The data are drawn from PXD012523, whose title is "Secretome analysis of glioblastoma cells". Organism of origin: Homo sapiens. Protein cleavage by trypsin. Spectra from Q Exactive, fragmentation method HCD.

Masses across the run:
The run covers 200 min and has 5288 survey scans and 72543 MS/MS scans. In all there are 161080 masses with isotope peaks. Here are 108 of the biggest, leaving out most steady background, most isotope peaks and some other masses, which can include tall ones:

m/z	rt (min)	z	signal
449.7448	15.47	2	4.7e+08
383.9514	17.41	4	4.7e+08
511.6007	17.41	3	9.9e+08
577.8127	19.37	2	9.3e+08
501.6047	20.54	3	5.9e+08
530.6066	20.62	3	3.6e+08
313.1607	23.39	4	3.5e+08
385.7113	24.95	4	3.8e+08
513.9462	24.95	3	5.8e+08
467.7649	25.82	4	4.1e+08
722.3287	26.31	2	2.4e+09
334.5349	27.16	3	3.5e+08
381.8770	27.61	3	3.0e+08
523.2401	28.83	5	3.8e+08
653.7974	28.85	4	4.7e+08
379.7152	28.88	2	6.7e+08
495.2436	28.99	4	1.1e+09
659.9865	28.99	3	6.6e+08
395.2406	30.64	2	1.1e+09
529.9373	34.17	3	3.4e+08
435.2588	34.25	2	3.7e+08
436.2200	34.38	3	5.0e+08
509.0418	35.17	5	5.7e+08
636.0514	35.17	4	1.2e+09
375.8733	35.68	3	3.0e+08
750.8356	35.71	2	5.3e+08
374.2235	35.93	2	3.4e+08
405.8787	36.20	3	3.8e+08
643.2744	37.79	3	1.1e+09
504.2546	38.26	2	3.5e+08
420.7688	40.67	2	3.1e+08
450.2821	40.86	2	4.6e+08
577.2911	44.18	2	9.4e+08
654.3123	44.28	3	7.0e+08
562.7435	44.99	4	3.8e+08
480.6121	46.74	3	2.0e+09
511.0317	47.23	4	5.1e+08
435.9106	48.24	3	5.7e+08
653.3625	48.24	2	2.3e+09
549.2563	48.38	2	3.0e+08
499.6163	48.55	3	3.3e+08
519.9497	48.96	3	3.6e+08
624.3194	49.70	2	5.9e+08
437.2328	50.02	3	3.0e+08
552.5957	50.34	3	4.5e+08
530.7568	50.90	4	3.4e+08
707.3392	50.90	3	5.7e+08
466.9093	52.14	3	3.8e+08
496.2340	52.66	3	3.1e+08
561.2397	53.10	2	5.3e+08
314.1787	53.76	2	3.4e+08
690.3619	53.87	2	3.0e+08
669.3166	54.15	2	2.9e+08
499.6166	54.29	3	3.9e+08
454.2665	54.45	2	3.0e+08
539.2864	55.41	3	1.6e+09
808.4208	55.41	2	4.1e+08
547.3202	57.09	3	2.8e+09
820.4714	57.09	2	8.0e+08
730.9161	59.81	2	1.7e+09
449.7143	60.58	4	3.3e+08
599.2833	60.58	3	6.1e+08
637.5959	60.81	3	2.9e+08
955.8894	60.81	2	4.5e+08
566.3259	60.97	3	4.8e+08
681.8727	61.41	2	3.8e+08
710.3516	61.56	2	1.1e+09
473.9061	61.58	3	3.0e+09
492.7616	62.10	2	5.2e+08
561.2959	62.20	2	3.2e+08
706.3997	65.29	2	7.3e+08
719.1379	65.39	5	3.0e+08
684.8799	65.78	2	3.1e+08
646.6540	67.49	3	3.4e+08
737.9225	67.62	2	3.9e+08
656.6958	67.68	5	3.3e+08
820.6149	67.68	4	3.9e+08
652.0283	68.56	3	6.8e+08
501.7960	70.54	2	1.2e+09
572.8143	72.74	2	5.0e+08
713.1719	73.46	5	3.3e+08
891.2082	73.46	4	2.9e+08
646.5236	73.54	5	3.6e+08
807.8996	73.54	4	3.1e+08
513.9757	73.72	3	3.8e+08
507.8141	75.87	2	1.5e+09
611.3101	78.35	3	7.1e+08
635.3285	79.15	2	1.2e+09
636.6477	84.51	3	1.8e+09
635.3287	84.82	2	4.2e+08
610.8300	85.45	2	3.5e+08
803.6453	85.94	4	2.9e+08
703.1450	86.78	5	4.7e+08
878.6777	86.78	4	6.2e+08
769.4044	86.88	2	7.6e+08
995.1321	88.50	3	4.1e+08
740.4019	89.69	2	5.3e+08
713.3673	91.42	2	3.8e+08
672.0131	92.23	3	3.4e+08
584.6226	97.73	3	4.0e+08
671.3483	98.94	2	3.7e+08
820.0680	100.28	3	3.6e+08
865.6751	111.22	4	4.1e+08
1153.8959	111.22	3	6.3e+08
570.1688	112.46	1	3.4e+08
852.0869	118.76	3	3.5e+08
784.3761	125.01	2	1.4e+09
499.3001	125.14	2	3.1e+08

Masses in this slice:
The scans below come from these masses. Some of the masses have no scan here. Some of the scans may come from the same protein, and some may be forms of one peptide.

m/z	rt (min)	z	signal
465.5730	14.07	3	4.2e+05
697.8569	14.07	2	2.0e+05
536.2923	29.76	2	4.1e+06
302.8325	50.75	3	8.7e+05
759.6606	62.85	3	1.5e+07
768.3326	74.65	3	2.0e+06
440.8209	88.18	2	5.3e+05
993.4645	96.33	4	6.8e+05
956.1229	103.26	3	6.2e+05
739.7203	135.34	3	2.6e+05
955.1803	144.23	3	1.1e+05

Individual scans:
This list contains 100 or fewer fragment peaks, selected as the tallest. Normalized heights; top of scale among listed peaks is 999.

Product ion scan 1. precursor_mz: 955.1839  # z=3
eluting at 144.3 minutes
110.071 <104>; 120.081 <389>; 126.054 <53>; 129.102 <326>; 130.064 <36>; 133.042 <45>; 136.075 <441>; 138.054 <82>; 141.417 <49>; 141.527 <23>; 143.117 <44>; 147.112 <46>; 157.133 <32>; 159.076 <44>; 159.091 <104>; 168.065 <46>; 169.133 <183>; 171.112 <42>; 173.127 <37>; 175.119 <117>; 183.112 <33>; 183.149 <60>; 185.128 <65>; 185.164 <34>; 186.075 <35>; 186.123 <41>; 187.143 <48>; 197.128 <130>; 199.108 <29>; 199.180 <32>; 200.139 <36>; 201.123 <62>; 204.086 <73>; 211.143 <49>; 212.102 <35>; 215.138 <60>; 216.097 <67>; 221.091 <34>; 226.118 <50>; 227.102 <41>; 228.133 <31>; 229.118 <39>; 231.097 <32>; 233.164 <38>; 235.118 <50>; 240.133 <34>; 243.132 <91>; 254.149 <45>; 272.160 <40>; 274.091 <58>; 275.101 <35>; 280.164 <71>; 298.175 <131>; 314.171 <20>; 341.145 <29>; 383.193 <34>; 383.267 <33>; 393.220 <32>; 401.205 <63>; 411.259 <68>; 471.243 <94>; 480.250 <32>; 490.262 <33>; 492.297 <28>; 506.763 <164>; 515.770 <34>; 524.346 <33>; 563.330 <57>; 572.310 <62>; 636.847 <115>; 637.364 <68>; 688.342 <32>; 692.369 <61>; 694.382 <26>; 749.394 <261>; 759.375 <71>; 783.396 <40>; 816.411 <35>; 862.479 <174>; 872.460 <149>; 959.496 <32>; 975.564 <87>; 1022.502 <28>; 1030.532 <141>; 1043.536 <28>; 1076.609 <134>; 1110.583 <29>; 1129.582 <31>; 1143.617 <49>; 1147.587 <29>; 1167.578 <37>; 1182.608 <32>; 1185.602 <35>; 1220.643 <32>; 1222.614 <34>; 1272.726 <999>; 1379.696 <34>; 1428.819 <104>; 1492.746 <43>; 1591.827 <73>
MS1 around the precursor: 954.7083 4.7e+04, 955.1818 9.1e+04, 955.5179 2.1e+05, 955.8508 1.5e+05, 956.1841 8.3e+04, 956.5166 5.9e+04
Peak labels: 1272.726 -> y(12), 136.075 -> immonium Y, 120.081 -> immonium F, 749.394 -> y(7), 169.133 -> int(VP-CO), 862.479 -> y(8), 506.763 -> b(10)-H2O++, 872.460 -> b(8), 1030.532 -> b(10), 1076.609 -> y(10), 298.175 -> int(PVT), 197.128 -> int(VP), 175.119 -> y(1), 159.091 -> immonium W, 1428.819 -> y(14), 471.243 -> b(9)-H2O++, 243.132 -> int(LE), 975.564 -> y(9), 1591.827 -> b(15), 759.375 -> b(7), 280.164 -> int(PVT-H2O), 411.259 -> int(PVTL), 216.097 -> b(3), 185.128 -> int(AI), 401.205 -> int(SALE), 201.123 -> int(IS), 572.310 -> b(11)++, 692.369 -> y(6), 215.138 -> int(TL), 563.330 -> y(5), 1143.617 -> b(11), 187.143 -> int(TL-CO), 254.149 -> int(GVP), 143.117 -> int(IG-CO), 159.076 -> b(2), 1492.746 -> b(14), 171.112 -> int(IG), 272.160 -> int(AIS), 173.127 -> int(IS-CO), 515.770 -> b(10)++, 221.091 -> int(YG), 183.112 -> int(IS-H2O), 524.346 -> int(PVTLI), 393.220 -> y(3), 959.496 -> b(9), 157.133 -> int(AI-CO), 480.250 -> b(9)++, 688.342 -> b(6), 492.297 -> y(4), 314.171 -> int(ALE)
Peptide matches:
1) GTGK[+57.0215]WTAISALEYGVPVTLIGEAVFAR, 40%
2) [+57.0215]-GTGKWTAISALEYGVPVTLIGEAVFAR, 35%
Same sequence; the site is what is uncertain.

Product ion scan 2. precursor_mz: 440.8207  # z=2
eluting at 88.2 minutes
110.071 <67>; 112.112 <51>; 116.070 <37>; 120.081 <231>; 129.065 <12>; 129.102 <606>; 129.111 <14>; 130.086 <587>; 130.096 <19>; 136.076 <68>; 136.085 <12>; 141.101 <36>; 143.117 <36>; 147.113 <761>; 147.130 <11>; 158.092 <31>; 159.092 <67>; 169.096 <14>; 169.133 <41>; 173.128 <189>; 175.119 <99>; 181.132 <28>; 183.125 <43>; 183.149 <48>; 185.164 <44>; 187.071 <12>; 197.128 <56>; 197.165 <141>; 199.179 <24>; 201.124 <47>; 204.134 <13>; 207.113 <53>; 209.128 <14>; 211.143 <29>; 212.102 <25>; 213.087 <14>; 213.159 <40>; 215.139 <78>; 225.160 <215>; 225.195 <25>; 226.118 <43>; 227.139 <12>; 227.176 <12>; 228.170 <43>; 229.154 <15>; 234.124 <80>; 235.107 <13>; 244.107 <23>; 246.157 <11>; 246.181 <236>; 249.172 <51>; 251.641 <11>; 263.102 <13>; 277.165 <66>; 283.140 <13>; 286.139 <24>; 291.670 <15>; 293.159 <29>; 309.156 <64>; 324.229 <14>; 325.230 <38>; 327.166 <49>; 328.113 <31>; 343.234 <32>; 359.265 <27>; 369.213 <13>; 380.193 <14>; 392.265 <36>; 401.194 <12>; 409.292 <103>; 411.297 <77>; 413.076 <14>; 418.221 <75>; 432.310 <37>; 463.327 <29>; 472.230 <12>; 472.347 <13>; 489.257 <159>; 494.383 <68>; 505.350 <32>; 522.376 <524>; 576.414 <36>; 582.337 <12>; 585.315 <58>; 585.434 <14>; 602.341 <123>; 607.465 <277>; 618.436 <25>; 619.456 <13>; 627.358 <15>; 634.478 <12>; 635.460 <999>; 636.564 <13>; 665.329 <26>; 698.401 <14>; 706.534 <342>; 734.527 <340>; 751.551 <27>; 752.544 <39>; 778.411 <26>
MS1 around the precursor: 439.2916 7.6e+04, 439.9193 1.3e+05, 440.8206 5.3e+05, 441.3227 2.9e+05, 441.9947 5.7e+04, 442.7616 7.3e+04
Peak labels: 635.460 -> b(5), 147.113 -> y(1), 129.102 -> y(1)-H2O, 130.086 -> y(1)-NH3, 522.376 -> b(4), 706.534 -> a(6), 734.527 -> b(6), 607.465 -> a(5), 246.181 -> y(2), 409.292 -> b(3), 494.383 -> a(4), 185.164 -> int(LV-CO), 183.125 -> b(1), 228.170 -> y(2)-H2O, 213.159 -> int(LV), 432.310 -> precursor-NH3++, 392.265 -> b(3)-NH3, 505.350 -> b(4)-NH3, 359.265 -> y(3), 618.436 -> b(5)-NH3, 199.179 -> int(II-CO), 229.154 -> y(2)-NH3, 585.434 -> y(5), 472.347 -> y(4), 227.176 -> int(II)
Peptide matches:
1) [+26.0157]-RIILLVK, 90%

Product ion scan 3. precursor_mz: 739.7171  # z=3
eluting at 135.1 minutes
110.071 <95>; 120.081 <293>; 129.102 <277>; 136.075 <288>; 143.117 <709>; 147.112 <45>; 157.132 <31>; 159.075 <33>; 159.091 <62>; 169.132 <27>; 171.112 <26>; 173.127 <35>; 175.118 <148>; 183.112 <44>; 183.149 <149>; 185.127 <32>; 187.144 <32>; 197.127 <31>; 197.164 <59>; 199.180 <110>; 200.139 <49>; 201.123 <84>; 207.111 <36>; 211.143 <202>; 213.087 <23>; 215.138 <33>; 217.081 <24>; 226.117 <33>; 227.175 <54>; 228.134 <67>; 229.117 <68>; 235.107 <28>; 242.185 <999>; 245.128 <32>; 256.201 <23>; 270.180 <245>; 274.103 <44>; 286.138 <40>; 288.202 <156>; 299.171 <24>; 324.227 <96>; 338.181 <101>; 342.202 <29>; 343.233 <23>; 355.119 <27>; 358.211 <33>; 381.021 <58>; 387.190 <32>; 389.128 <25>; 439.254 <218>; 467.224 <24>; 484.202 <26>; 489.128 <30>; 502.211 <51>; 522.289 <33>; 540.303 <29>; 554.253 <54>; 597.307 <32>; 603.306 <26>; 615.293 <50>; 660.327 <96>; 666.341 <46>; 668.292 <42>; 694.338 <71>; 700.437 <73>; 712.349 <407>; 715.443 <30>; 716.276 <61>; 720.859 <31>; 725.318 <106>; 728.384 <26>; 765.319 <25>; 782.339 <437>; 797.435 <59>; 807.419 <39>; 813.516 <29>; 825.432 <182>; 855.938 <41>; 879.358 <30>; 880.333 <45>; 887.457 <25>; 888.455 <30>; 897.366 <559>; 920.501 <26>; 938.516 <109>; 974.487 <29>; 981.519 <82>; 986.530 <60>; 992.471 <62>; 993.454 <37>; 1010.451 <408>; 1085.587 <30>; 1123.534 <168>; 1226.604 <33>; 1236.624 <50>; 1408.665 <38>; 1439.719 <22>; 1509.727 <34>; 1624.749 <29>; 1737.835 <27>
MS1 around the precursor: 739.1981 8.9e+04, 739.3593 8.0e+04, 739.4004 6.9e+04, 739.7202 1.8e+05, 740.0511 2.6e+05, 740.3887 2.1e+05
Peak labels: 242.185 -> a(2), 143.117 -> a(1), 897.366 -> y(8), 782.339 -> y(7), 1010.451 -> y(9), 136.075 -> immonium Y, 270.180 -> b(2), 439.254 -> int(PLLD), 211.143 -> int(PL), 1123.534 -> y(10), 183.149 -> int(PL-CO), 175.118 -> y(1), 199.180 -> int(LL-CO), 725.318 -> y(6), 338.181 -> y(2), 324.227 -> int(PLL), 201.123 -> int(LD-CO), 981.519 -> b(9), 229.117 -> int(LD), 554.253 -> y(4), 227.175 -> int(LL), 1236.624 -> y(11), 880.333 -> y(8)-NH3, 274.103 -> int(DTG), 668.292 -> y(5), 286.138 -> int(GDI), 1408.665 -> y(13), 1509.727 -> y(14), 159.075 -> int(TG), 197.127 -> int(VP), 879.358 -> y(8)-H2O, 540.303 -> int(PLLDT), 1624.749 -> y(15), 342.202 -> int(LLD), 974.487 -> y(18)++, 169.132 -> int(VP-CO), 1737.835 -> y(16), 171.112 -> b(1), 765.319 -> y(7)-NH3, 389.128 -> int(DTGD), 467.224 -> y(3), 217.081 -> int(DT)
Peptide matches:
1) [+57.0215]-LVPLLDTGDIIIDGGNSEYR, 85%

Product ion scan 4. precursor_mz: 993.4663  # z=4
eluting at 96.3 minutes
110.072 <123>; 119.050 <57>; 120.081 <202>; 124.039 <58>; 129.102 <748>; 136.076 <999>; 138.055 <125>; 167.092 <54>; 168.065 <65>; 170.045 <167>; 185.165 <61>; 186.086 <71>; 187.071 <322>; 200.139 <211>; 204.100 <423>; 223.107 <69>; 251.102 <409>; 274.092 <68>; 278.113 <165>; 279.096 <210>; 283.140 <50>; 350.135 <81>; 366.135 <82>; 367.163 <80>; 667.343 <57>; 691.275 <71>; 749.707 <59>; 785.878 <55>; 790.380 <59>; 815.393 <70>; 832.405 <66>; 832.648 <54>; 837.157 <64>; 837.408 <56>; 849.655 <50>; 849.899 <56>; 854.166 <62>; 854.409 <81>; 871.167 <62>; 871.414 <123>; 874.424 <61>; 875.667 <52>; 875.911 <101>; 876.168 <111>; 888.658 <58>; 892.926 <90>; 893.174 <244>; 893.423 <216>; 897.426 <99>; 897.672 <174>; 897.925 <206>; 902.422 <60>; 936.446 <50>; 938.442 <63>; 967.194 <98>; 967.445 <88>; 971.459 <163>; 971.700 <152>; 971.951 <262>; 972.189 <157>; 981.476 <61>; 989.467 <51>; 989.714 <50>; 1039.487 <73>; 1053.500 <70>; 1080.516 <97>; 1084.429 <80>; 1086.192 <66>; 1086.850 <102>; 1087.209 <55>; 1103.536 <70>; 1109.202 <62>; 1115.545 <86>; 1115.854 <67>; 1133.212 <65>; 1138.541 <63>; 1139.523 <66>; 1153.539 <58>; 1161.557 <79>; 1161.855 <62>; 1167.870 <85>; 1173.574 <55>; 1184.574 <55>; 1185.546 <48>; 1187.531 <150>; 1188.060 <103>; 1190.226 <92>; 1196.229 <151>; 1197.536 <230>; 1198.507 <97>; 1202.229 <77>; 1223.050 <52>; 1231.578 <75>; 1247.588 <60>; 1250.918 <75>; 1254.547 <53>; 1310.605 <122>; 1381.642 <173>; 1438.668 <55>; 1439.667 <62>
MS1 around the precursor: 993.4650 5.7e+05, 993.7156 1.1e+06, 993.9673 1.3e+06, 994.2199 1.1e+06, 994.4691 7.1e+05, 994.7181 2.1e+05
Peak labels: 136.076 -> immonium Y, 204.100 -> y(2), 251.102 -> a(2), 187.071 -> y(2)-NH3, 1197.536 -> b(10), 279.096 -> b(2), 120.081 -> immonium F, 1381.642 -> b(12), 110.072 -> immonium H, 1310.605 -> b(11), 350.135 -> y(3)-NH3, 1084.429 -> b(9), 367.163 -> y(3), 1202.229 -> b(33)+++, 1231.578 -> y(23)++, 691.275 -> b(6), 186.086 -> y(2)-H2O, 1086.192 -> b(29)+++, 832.405 -> b(15)++, 981.476 -> b(25)+++, 1223.050 -> y(23)-NH3++, 283.140 -> int(PGQ)
Peptide matches:
1) DYFGAHTYELLAKPGQFIHTNWTGH[+57.0215]GGTVSSSSYNA, 15%
2) DYFGAHTYELLAKPGQFIH[+57.0215]TNWTGHGGTVSSSSYNA, 15%
Same sequence; the site is what is uncertain.

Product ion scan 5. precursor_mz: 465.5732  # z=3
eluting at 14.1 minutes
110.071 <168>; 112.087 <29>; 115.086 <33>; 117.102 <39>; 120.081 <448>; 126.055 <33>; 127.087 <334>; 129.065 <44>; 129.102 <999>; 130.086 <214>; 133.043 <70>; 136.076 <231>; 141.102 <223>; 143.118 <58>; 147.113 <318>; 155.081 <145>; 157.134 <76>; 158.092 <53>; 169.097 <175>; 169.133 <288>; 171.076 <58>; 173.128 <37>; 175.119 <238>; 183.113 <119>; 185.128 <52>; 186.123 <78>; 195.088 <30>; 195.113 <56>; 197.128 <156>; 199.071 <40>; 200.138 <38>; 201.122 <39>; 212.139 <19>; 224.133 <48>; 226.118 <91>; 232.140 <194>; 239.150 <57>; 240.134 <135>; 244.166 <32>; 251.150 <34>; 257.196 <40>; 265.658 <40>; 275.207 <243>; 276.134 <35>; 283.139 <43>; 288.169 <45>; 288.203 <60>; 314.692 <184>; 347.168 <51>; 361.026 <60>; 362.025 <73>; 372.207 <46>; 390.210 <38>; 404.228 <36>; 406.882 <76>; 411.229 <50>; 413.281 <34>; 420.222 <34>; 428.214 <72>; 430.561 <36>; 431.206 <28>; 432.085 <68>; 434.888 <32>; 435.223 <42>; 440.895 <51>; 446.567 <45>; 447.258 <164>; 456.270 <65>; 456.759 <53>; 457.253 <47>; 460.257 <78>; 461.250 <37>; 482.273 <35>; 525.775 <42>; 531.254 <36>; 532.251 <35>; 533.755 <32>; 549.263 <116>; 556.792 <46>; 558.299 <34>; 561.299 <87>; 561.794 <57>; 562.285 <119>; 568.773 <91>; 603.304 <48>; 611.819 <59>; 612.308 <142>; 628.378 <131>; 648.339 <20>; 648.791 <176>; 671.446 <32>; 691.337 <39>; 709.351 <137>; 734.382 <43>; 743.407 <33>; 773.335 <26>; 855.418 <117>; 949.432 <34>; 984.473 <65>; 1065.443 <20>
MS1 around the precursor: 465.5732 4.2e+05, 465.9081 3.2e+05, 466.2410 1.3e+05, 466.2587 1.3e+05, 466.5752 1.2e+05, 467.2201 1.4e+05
Peak labels: 129.102 -> y(1)-H2O, 120.081 -> immonium F, 127.087 -> a(2), 147.113 -> y(1), 275.207 -> y(2), 130.086 -> y(1)-NH3, 447.258 -> y(4), 155.081 -> b(2), 612.308 -> y(10)-NH3++, 709.351 -> y(6), 562.285 -> y(5), 984.473 -> y(8), 611.819 -> y(10)-H2O++, 411.229 -> b(4), 224.133 -> y(4)++, 556.792 -> y(9)++, 446.567 -> y(11)+++, 283.139 -> b(3), 257.196 -> y(2)-H2O, 691.337 -> y(6)-H2O, 404.228 -> int(QKF), 558.299 -> b(5)
Peptide matches:
1) GPQKFQFDGDKK, 99%

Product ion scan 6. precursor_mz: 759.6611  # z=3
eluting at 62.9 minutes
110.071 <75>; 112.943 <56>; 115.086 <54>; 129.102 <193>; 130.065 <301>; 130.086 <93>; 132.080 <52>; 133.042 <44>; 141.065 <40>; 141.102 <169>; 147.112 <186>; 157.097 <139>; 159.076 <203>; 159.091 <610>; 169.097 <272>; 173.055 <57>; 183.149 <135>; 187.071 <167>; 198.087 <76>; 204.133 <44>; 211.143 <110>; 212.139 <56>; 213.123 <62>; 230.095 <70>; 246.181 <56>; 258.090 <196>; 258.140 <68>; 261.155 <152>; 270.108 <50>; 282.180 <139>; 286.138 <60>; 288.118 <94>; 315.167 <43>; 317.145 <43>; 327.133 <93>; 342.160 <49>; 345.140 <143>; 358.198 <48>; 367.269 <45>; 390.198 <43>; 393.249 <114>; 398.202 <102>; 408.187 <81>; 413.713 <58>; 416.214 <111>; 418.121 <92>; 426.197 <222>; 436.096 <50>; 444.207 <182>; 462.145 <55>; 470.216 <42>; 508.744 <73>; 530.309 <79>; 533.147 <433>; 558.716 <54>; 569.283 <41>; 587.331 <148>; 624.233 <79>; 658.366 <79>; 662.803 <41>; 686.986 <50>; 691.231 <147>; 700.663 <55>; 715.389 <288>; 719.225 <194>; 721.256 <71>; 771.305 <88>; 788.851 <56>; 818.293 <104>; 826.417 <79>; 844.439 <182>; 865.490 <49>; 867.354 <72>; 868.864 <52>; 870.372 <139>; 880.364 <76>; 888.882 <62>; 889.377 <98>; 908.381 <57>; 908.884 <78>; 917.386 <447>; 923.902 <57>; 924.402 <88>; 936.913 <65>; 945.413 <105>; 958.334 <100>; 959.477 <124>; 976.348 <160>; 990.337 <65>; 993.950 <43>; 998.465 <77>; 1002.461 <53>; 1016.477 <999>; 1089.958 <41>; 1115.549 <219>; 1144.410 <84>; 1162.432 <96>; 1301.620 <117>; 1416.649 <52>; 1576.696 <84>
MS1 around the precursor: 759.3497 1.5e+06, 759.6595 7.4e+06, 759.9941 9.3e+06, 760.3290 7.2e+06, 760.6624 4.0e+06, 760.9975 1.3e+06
Peak labels: 1016.477 -> y(10), 159.091 -> immonium W, 917.386 -> y(16)++, 533.147 -> int(PC[+57.0215]C[+57.0215]D), 715.389 -> y(7), 426.197 -> b(5)-H2O, 1115.549 -> y(11), 159.076 -> int(GT), 258.090 -> int(PC[+57.0215]), 719.225 -> int(PC[+57.0215]C[+57.0215]DW), 129.102 -> a(2), 147.112 -> y(1), 844.439 -> y(8), 444.207 -> b(5), 187.071 -> int(GE), 976.348 -> b(9), 587.331 -> y(5), 345.140 -> int(GTGE), 157.097 -> b(2), 1301.620 -> y(12), 393.249 -> y(3), 416.214 -> a(5), 818.293 -> int(PC[+57.0215]C[+57.0215]DWV), 958.334 -> b(9)-H2O, 1162.432 -> b(10), 288.118 -> int(TGE), 130.086 -> y(1)-NH3, 418.121 -> int(PC[+57.0215]C[+57.0215]), 1144.410 -> b(10)-H2O, 1576.696 -> y(14), 658.366 -> y(6), 530.309 -> y(4), 826.417 -> y(8)-H2O, 908.884 -> y(16)-NH3++, 998.465 -> y(10)-H2O, 110.071 -> immonium H, 508.744 -> y(10)++, 230.095 -> int(PC[+57.0215]-CO), 258.140 -> b(3), 413.713 -> y(8)-H2O++, 173.055 -> int(GD), 908.381 -> y(16)-H2O++, 246.181 -> y(2), 788.851 -> y(14)++, 462.145 -> int(C[+57.0215]DW), 868.864 -> y(15)++, 1416.649 -> y(13), 270.108 -> int(TGE-H2O), 436.096 -> int(C[+57.0215]C[+57.0215]D), 358.198 -> y(7)++, 133.042 -> immonium C(cam), 315.167 -> b(4), 141.065 -> int(GT-H2O)
Peptide matches:
1) VGTGEPC[+57.0215]C[+57.0215]DWVGDEGAGHFVK, 99%

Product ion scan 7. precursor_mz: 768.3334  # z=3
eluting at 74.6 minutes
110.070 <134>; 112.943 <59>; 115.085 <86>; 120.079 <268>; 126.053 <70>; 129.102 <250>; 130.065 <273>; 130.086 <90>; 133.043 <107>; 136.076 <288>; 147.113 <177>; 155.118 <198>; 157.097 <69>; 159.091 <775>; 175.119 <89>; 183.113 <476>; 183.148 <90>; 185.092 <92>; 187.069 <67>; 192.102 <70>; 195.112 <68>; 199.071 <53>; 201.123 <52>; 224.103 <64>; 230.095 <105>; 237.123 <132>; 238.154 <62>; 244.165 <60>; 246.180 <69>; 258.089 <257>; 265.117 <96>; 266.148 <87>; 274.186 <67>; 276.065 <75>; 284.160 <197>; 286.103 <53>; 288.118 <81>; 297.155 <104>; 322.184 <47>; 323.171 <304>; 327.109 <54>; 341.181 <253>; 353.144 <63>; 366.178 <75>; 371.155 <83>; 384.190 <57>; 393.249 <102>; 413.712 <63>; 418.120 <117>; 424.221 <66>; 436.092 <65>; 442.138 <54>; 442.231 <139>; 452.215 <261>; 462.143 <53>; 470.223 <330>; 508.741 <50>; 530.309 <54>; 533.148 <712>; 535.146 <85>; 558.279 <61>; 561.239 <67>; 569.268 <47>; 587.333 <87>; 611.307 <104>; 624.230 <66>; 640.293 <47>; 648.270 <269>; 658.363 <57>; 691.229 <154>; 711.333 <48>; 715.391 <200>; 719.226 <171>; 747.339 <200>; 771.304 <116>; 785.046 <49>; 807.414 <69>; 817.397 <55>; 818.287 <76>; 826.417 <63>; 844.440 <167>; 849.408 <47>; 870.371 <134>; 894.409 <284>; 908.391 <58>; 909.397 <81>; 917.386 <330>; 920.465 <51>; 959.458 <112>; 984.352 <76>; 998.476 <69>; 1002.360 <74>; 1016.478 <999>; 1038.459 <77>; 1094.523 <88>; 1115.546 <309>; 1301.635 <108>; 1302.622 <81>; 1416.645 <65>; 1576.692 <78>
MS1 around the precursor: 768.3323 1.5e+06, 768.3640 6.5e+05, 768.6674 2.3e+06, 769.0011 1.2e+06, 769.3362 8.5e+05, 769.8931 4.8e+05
Against scan 6, the neutral mass is about 26.02 Da heavier. The peaks in common include that scan's y(8), y(10), y(10)++, y(11), y(12), y(13), y(14) and y(16)++. Moved by the same mass: that scan's b(2) to 183.113, b(3) to 284.160, b(4) to 341.181, b(5) to 470.223, b(9) to 1002.360.
Peak labels: 1016.478 -> y(10), 159.091 -> immonium W, 533.148 -> int(PC[+57.0215]C[+57.0215]D), 183.113 -> b(2), 917.386 -> y(16)++, 470.223 -> b(5), 1115.546 -> y(11), 323.171 -> b(4)-H2O, 120.079 -> immonium F, 452.215 -> b(5)-H2O, 258.089 -> int(PC[+57.0215]), 341.181 -> b(4), 129.102 -> y(1)-H2O, 715.391 -> y(7), 155.118 -> a(2), 284.160 -> b(3), 147.113 -> y(1), 719.226 -> int(PC[+57.0215]C[+57.0215]DW), 844.440 -> y(8), 442.231 -> a(5), 110.070 -> immonium H, 418.120 -> int(PC[+57.0215]C[+57.0215]), 959.458 -> y(9), 1301.635 -> y(12), 133.043 -> immonium C(cam), 230.095 -> int(PC[+57.0215]-CO), 393.249 -> y(3), 130.086 -> y(1)-NH3, 266.148 -> b(3)-H2O, 587.333 -> y(5), 288.118 -> int(TGE), 1576.692 -> y(14), 984.352 -> b(9)-H2O, 276.065 -> int(C[+57.0215]D), 1002.360 -> b(9), 157.097 -> int(VG), 246.180 -> y(2), 998.476 -> y(10)-H2O, 187.069 -> int(GE), 1416.645 -> y(13), 436.092 -> int(C[+57.0215]C[+57.0215]D), 413.712 -> y(8)-H2O++, 826.417 -> y(8)-H2O, 558.279 -> y(11)++, 908.391 -> y(16)-H2O++, 658.363 -> y(6), 530.309 -> y(4), 462.143 -> int(C[+57.0215]DW), 508.741 -> y(10)++
Peptide matches:
1) [+26.0157]-VGTGEPC[+57.0215]C[+57.0215]DWVGDEGAGHFVK, 85%

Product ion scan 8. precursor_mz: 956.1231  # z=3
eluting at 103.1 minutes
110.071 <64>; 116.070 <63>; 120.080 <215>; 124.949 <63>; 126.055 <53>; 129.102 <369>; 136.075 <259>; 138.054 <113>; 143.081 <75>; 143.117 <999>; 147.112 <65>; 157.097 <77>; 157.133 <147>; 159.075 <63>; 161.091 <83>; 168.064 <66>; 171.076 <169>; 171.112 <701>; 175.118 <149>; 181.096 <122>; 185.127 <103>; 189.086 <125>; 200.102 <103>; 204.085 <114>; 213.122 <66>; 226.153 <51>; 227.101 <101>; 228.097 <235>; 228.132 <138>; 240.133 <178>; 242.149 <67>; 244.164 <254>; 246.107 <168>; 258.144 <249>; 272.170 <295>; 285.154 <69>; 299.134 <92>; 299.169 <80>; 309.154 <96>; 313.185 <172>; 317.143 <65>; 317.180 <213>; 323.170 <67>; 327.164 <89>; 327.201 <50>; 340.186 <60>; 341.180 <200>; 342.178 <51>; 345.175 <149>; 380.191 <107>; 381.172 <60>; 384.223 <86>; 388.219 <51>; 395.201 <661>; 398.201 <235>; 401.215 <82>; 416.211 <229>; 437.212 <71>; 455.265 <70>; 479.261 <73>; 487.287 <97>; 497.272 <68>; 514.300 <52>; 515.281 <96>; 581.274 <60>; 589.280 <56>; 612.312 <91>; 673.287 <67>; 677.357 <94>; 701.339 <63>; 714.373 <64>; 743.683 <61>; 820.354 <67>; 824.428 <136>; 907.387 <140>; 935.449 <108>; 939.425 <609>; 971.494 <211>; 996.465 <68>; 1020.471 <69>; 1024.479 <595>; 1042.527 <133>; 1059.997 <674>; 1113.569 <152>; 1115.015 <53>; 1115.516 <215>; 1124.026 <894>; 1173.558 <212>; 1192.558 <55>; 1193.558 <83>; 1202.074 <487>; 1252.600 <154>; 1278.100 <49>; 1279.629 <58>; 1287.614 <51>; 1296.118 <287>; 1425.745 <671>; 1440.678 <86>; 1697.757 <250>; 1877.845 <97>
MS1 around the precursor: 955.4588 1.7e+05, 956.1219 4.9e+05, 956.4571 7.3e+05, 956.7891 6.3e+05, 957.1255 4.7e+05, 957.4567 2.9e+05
Peak labels: no assignments
Peptide matches: none found

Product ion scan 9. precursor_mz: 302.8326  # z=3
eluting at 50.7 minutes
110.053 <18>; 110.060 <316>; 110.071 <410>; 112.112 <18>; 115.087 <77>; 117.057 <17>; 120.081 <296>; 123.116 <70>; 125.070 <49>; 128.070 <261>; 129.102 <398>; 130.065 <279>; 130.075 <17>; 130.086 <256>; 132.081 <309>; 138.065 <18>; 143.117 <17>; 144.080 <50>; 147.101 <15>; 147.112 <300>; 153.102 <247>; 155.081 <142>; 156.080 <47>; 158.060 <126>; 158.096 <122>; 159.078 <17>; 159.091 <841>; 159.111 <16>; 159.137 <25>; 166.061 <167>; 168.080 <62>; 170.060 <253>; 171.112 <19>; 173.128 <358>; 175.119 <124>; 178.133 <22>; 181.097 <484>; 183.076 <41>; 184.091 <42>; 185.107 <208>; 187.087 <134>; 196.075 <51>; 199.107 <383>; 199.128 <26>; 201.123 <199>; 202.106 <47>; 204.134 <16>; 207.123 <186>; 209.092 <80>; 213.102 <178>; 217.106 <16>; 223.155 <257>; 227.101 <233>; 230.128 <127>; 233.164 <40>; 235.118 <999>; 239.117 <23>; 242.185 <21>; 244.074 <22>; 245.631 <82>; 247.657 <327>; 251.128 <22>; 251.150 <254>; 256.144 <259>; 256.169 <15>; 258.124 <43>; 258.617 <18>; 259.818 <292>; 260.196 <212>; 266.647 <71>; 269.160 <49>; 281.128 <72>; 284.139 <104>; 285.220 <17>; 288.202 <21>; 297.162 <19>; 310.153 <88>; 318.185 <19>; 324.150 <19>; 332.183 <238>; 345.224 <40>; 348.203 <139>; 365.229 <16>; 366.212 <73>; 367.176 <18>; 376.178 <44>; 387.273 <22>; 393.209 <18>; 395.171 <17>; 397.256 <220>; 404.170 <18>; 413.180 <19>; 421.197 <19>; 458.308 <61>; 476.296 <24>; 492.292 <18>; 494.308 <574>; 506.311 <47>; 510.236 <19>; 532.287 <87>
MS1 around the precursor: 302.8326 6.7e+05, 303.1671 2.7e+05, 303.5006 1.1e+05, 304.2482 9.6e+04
Peak labels: 159.091 -> immonium W, 494.308 -> y(4), 110.071 -> immonium H, 129.102 -> y(1)-H2O, 199.107 -> a(2), 247.657 -> y(4)++, 147.112 -> y(1), 128.070 -> a(1), 130.086 -> y(1)-NH3, 332.183 -> y(5)-NH3++, 227.101 -> b(2), 397.256 -> y(3), 260.196 -> y(2), 348.203 -> int(PHI), 209.092 -> b(2)-H2O, 199.128 -> y(3)++, 476.296 -> y(4)-H2O, 242.185 -> y(2)-H2O, 421.197 -> int(WPH), 510.236 -> b(4), 324.150 -> b(5)++, 413.180 -> b(3), 395.171 -> b(3)-H2O
Peptide matches:
1) [+26.0157]-EAWPHIK, 45%

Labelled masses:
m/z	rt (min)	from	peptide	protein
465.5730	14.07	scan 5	GPQKFQFDGDKK	PGD
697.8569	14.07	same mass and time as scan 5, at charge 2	GPQKFQFDGDKK	PGD
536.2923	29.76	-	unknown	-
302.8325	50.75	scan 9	[+26.0157]-EAWPHIK (only a guess)	PGD, if the peptide is right
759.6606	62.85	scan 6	VGTGEPC[+57.0215]C[+57.0215]DWVGDEGAGHFVK	PGD
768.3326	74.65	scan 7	[+26.0157]-VGTGEPC[+57.0215]C[+57.0215]DWVGDEGAGHFVK	PGD
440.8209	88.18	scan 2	[+26.0157]-RIILLVK	PGD
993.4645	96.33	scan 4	DYFGAHTYELLAKPGQFIHTNWTGH[+57.0215]GGTVSSSSYNA (only a guess)	PGD, if the peptide is right
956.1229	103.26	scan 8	unknown	-
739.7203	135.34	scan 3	[+57.0215]-LVPLLDTGDIIIDGGNSEYR	PGD
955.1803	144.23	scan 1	GTGK[+57.0215]WTAISALEYGVPVTLIGEAVFAR (only a guess)	PGD, if the peptide is right

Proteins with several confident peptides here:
- Scans 2, 3, 5, 6 and 7: 4 peptides of 6-phosphogluconate dehydrogenase, decarboxylating (PGD, P52209). These scans cover residues 70-76, 88-107, 164-184 and 306-317 of its 483 residues. Scans 1, 4 and 9 may belong here too.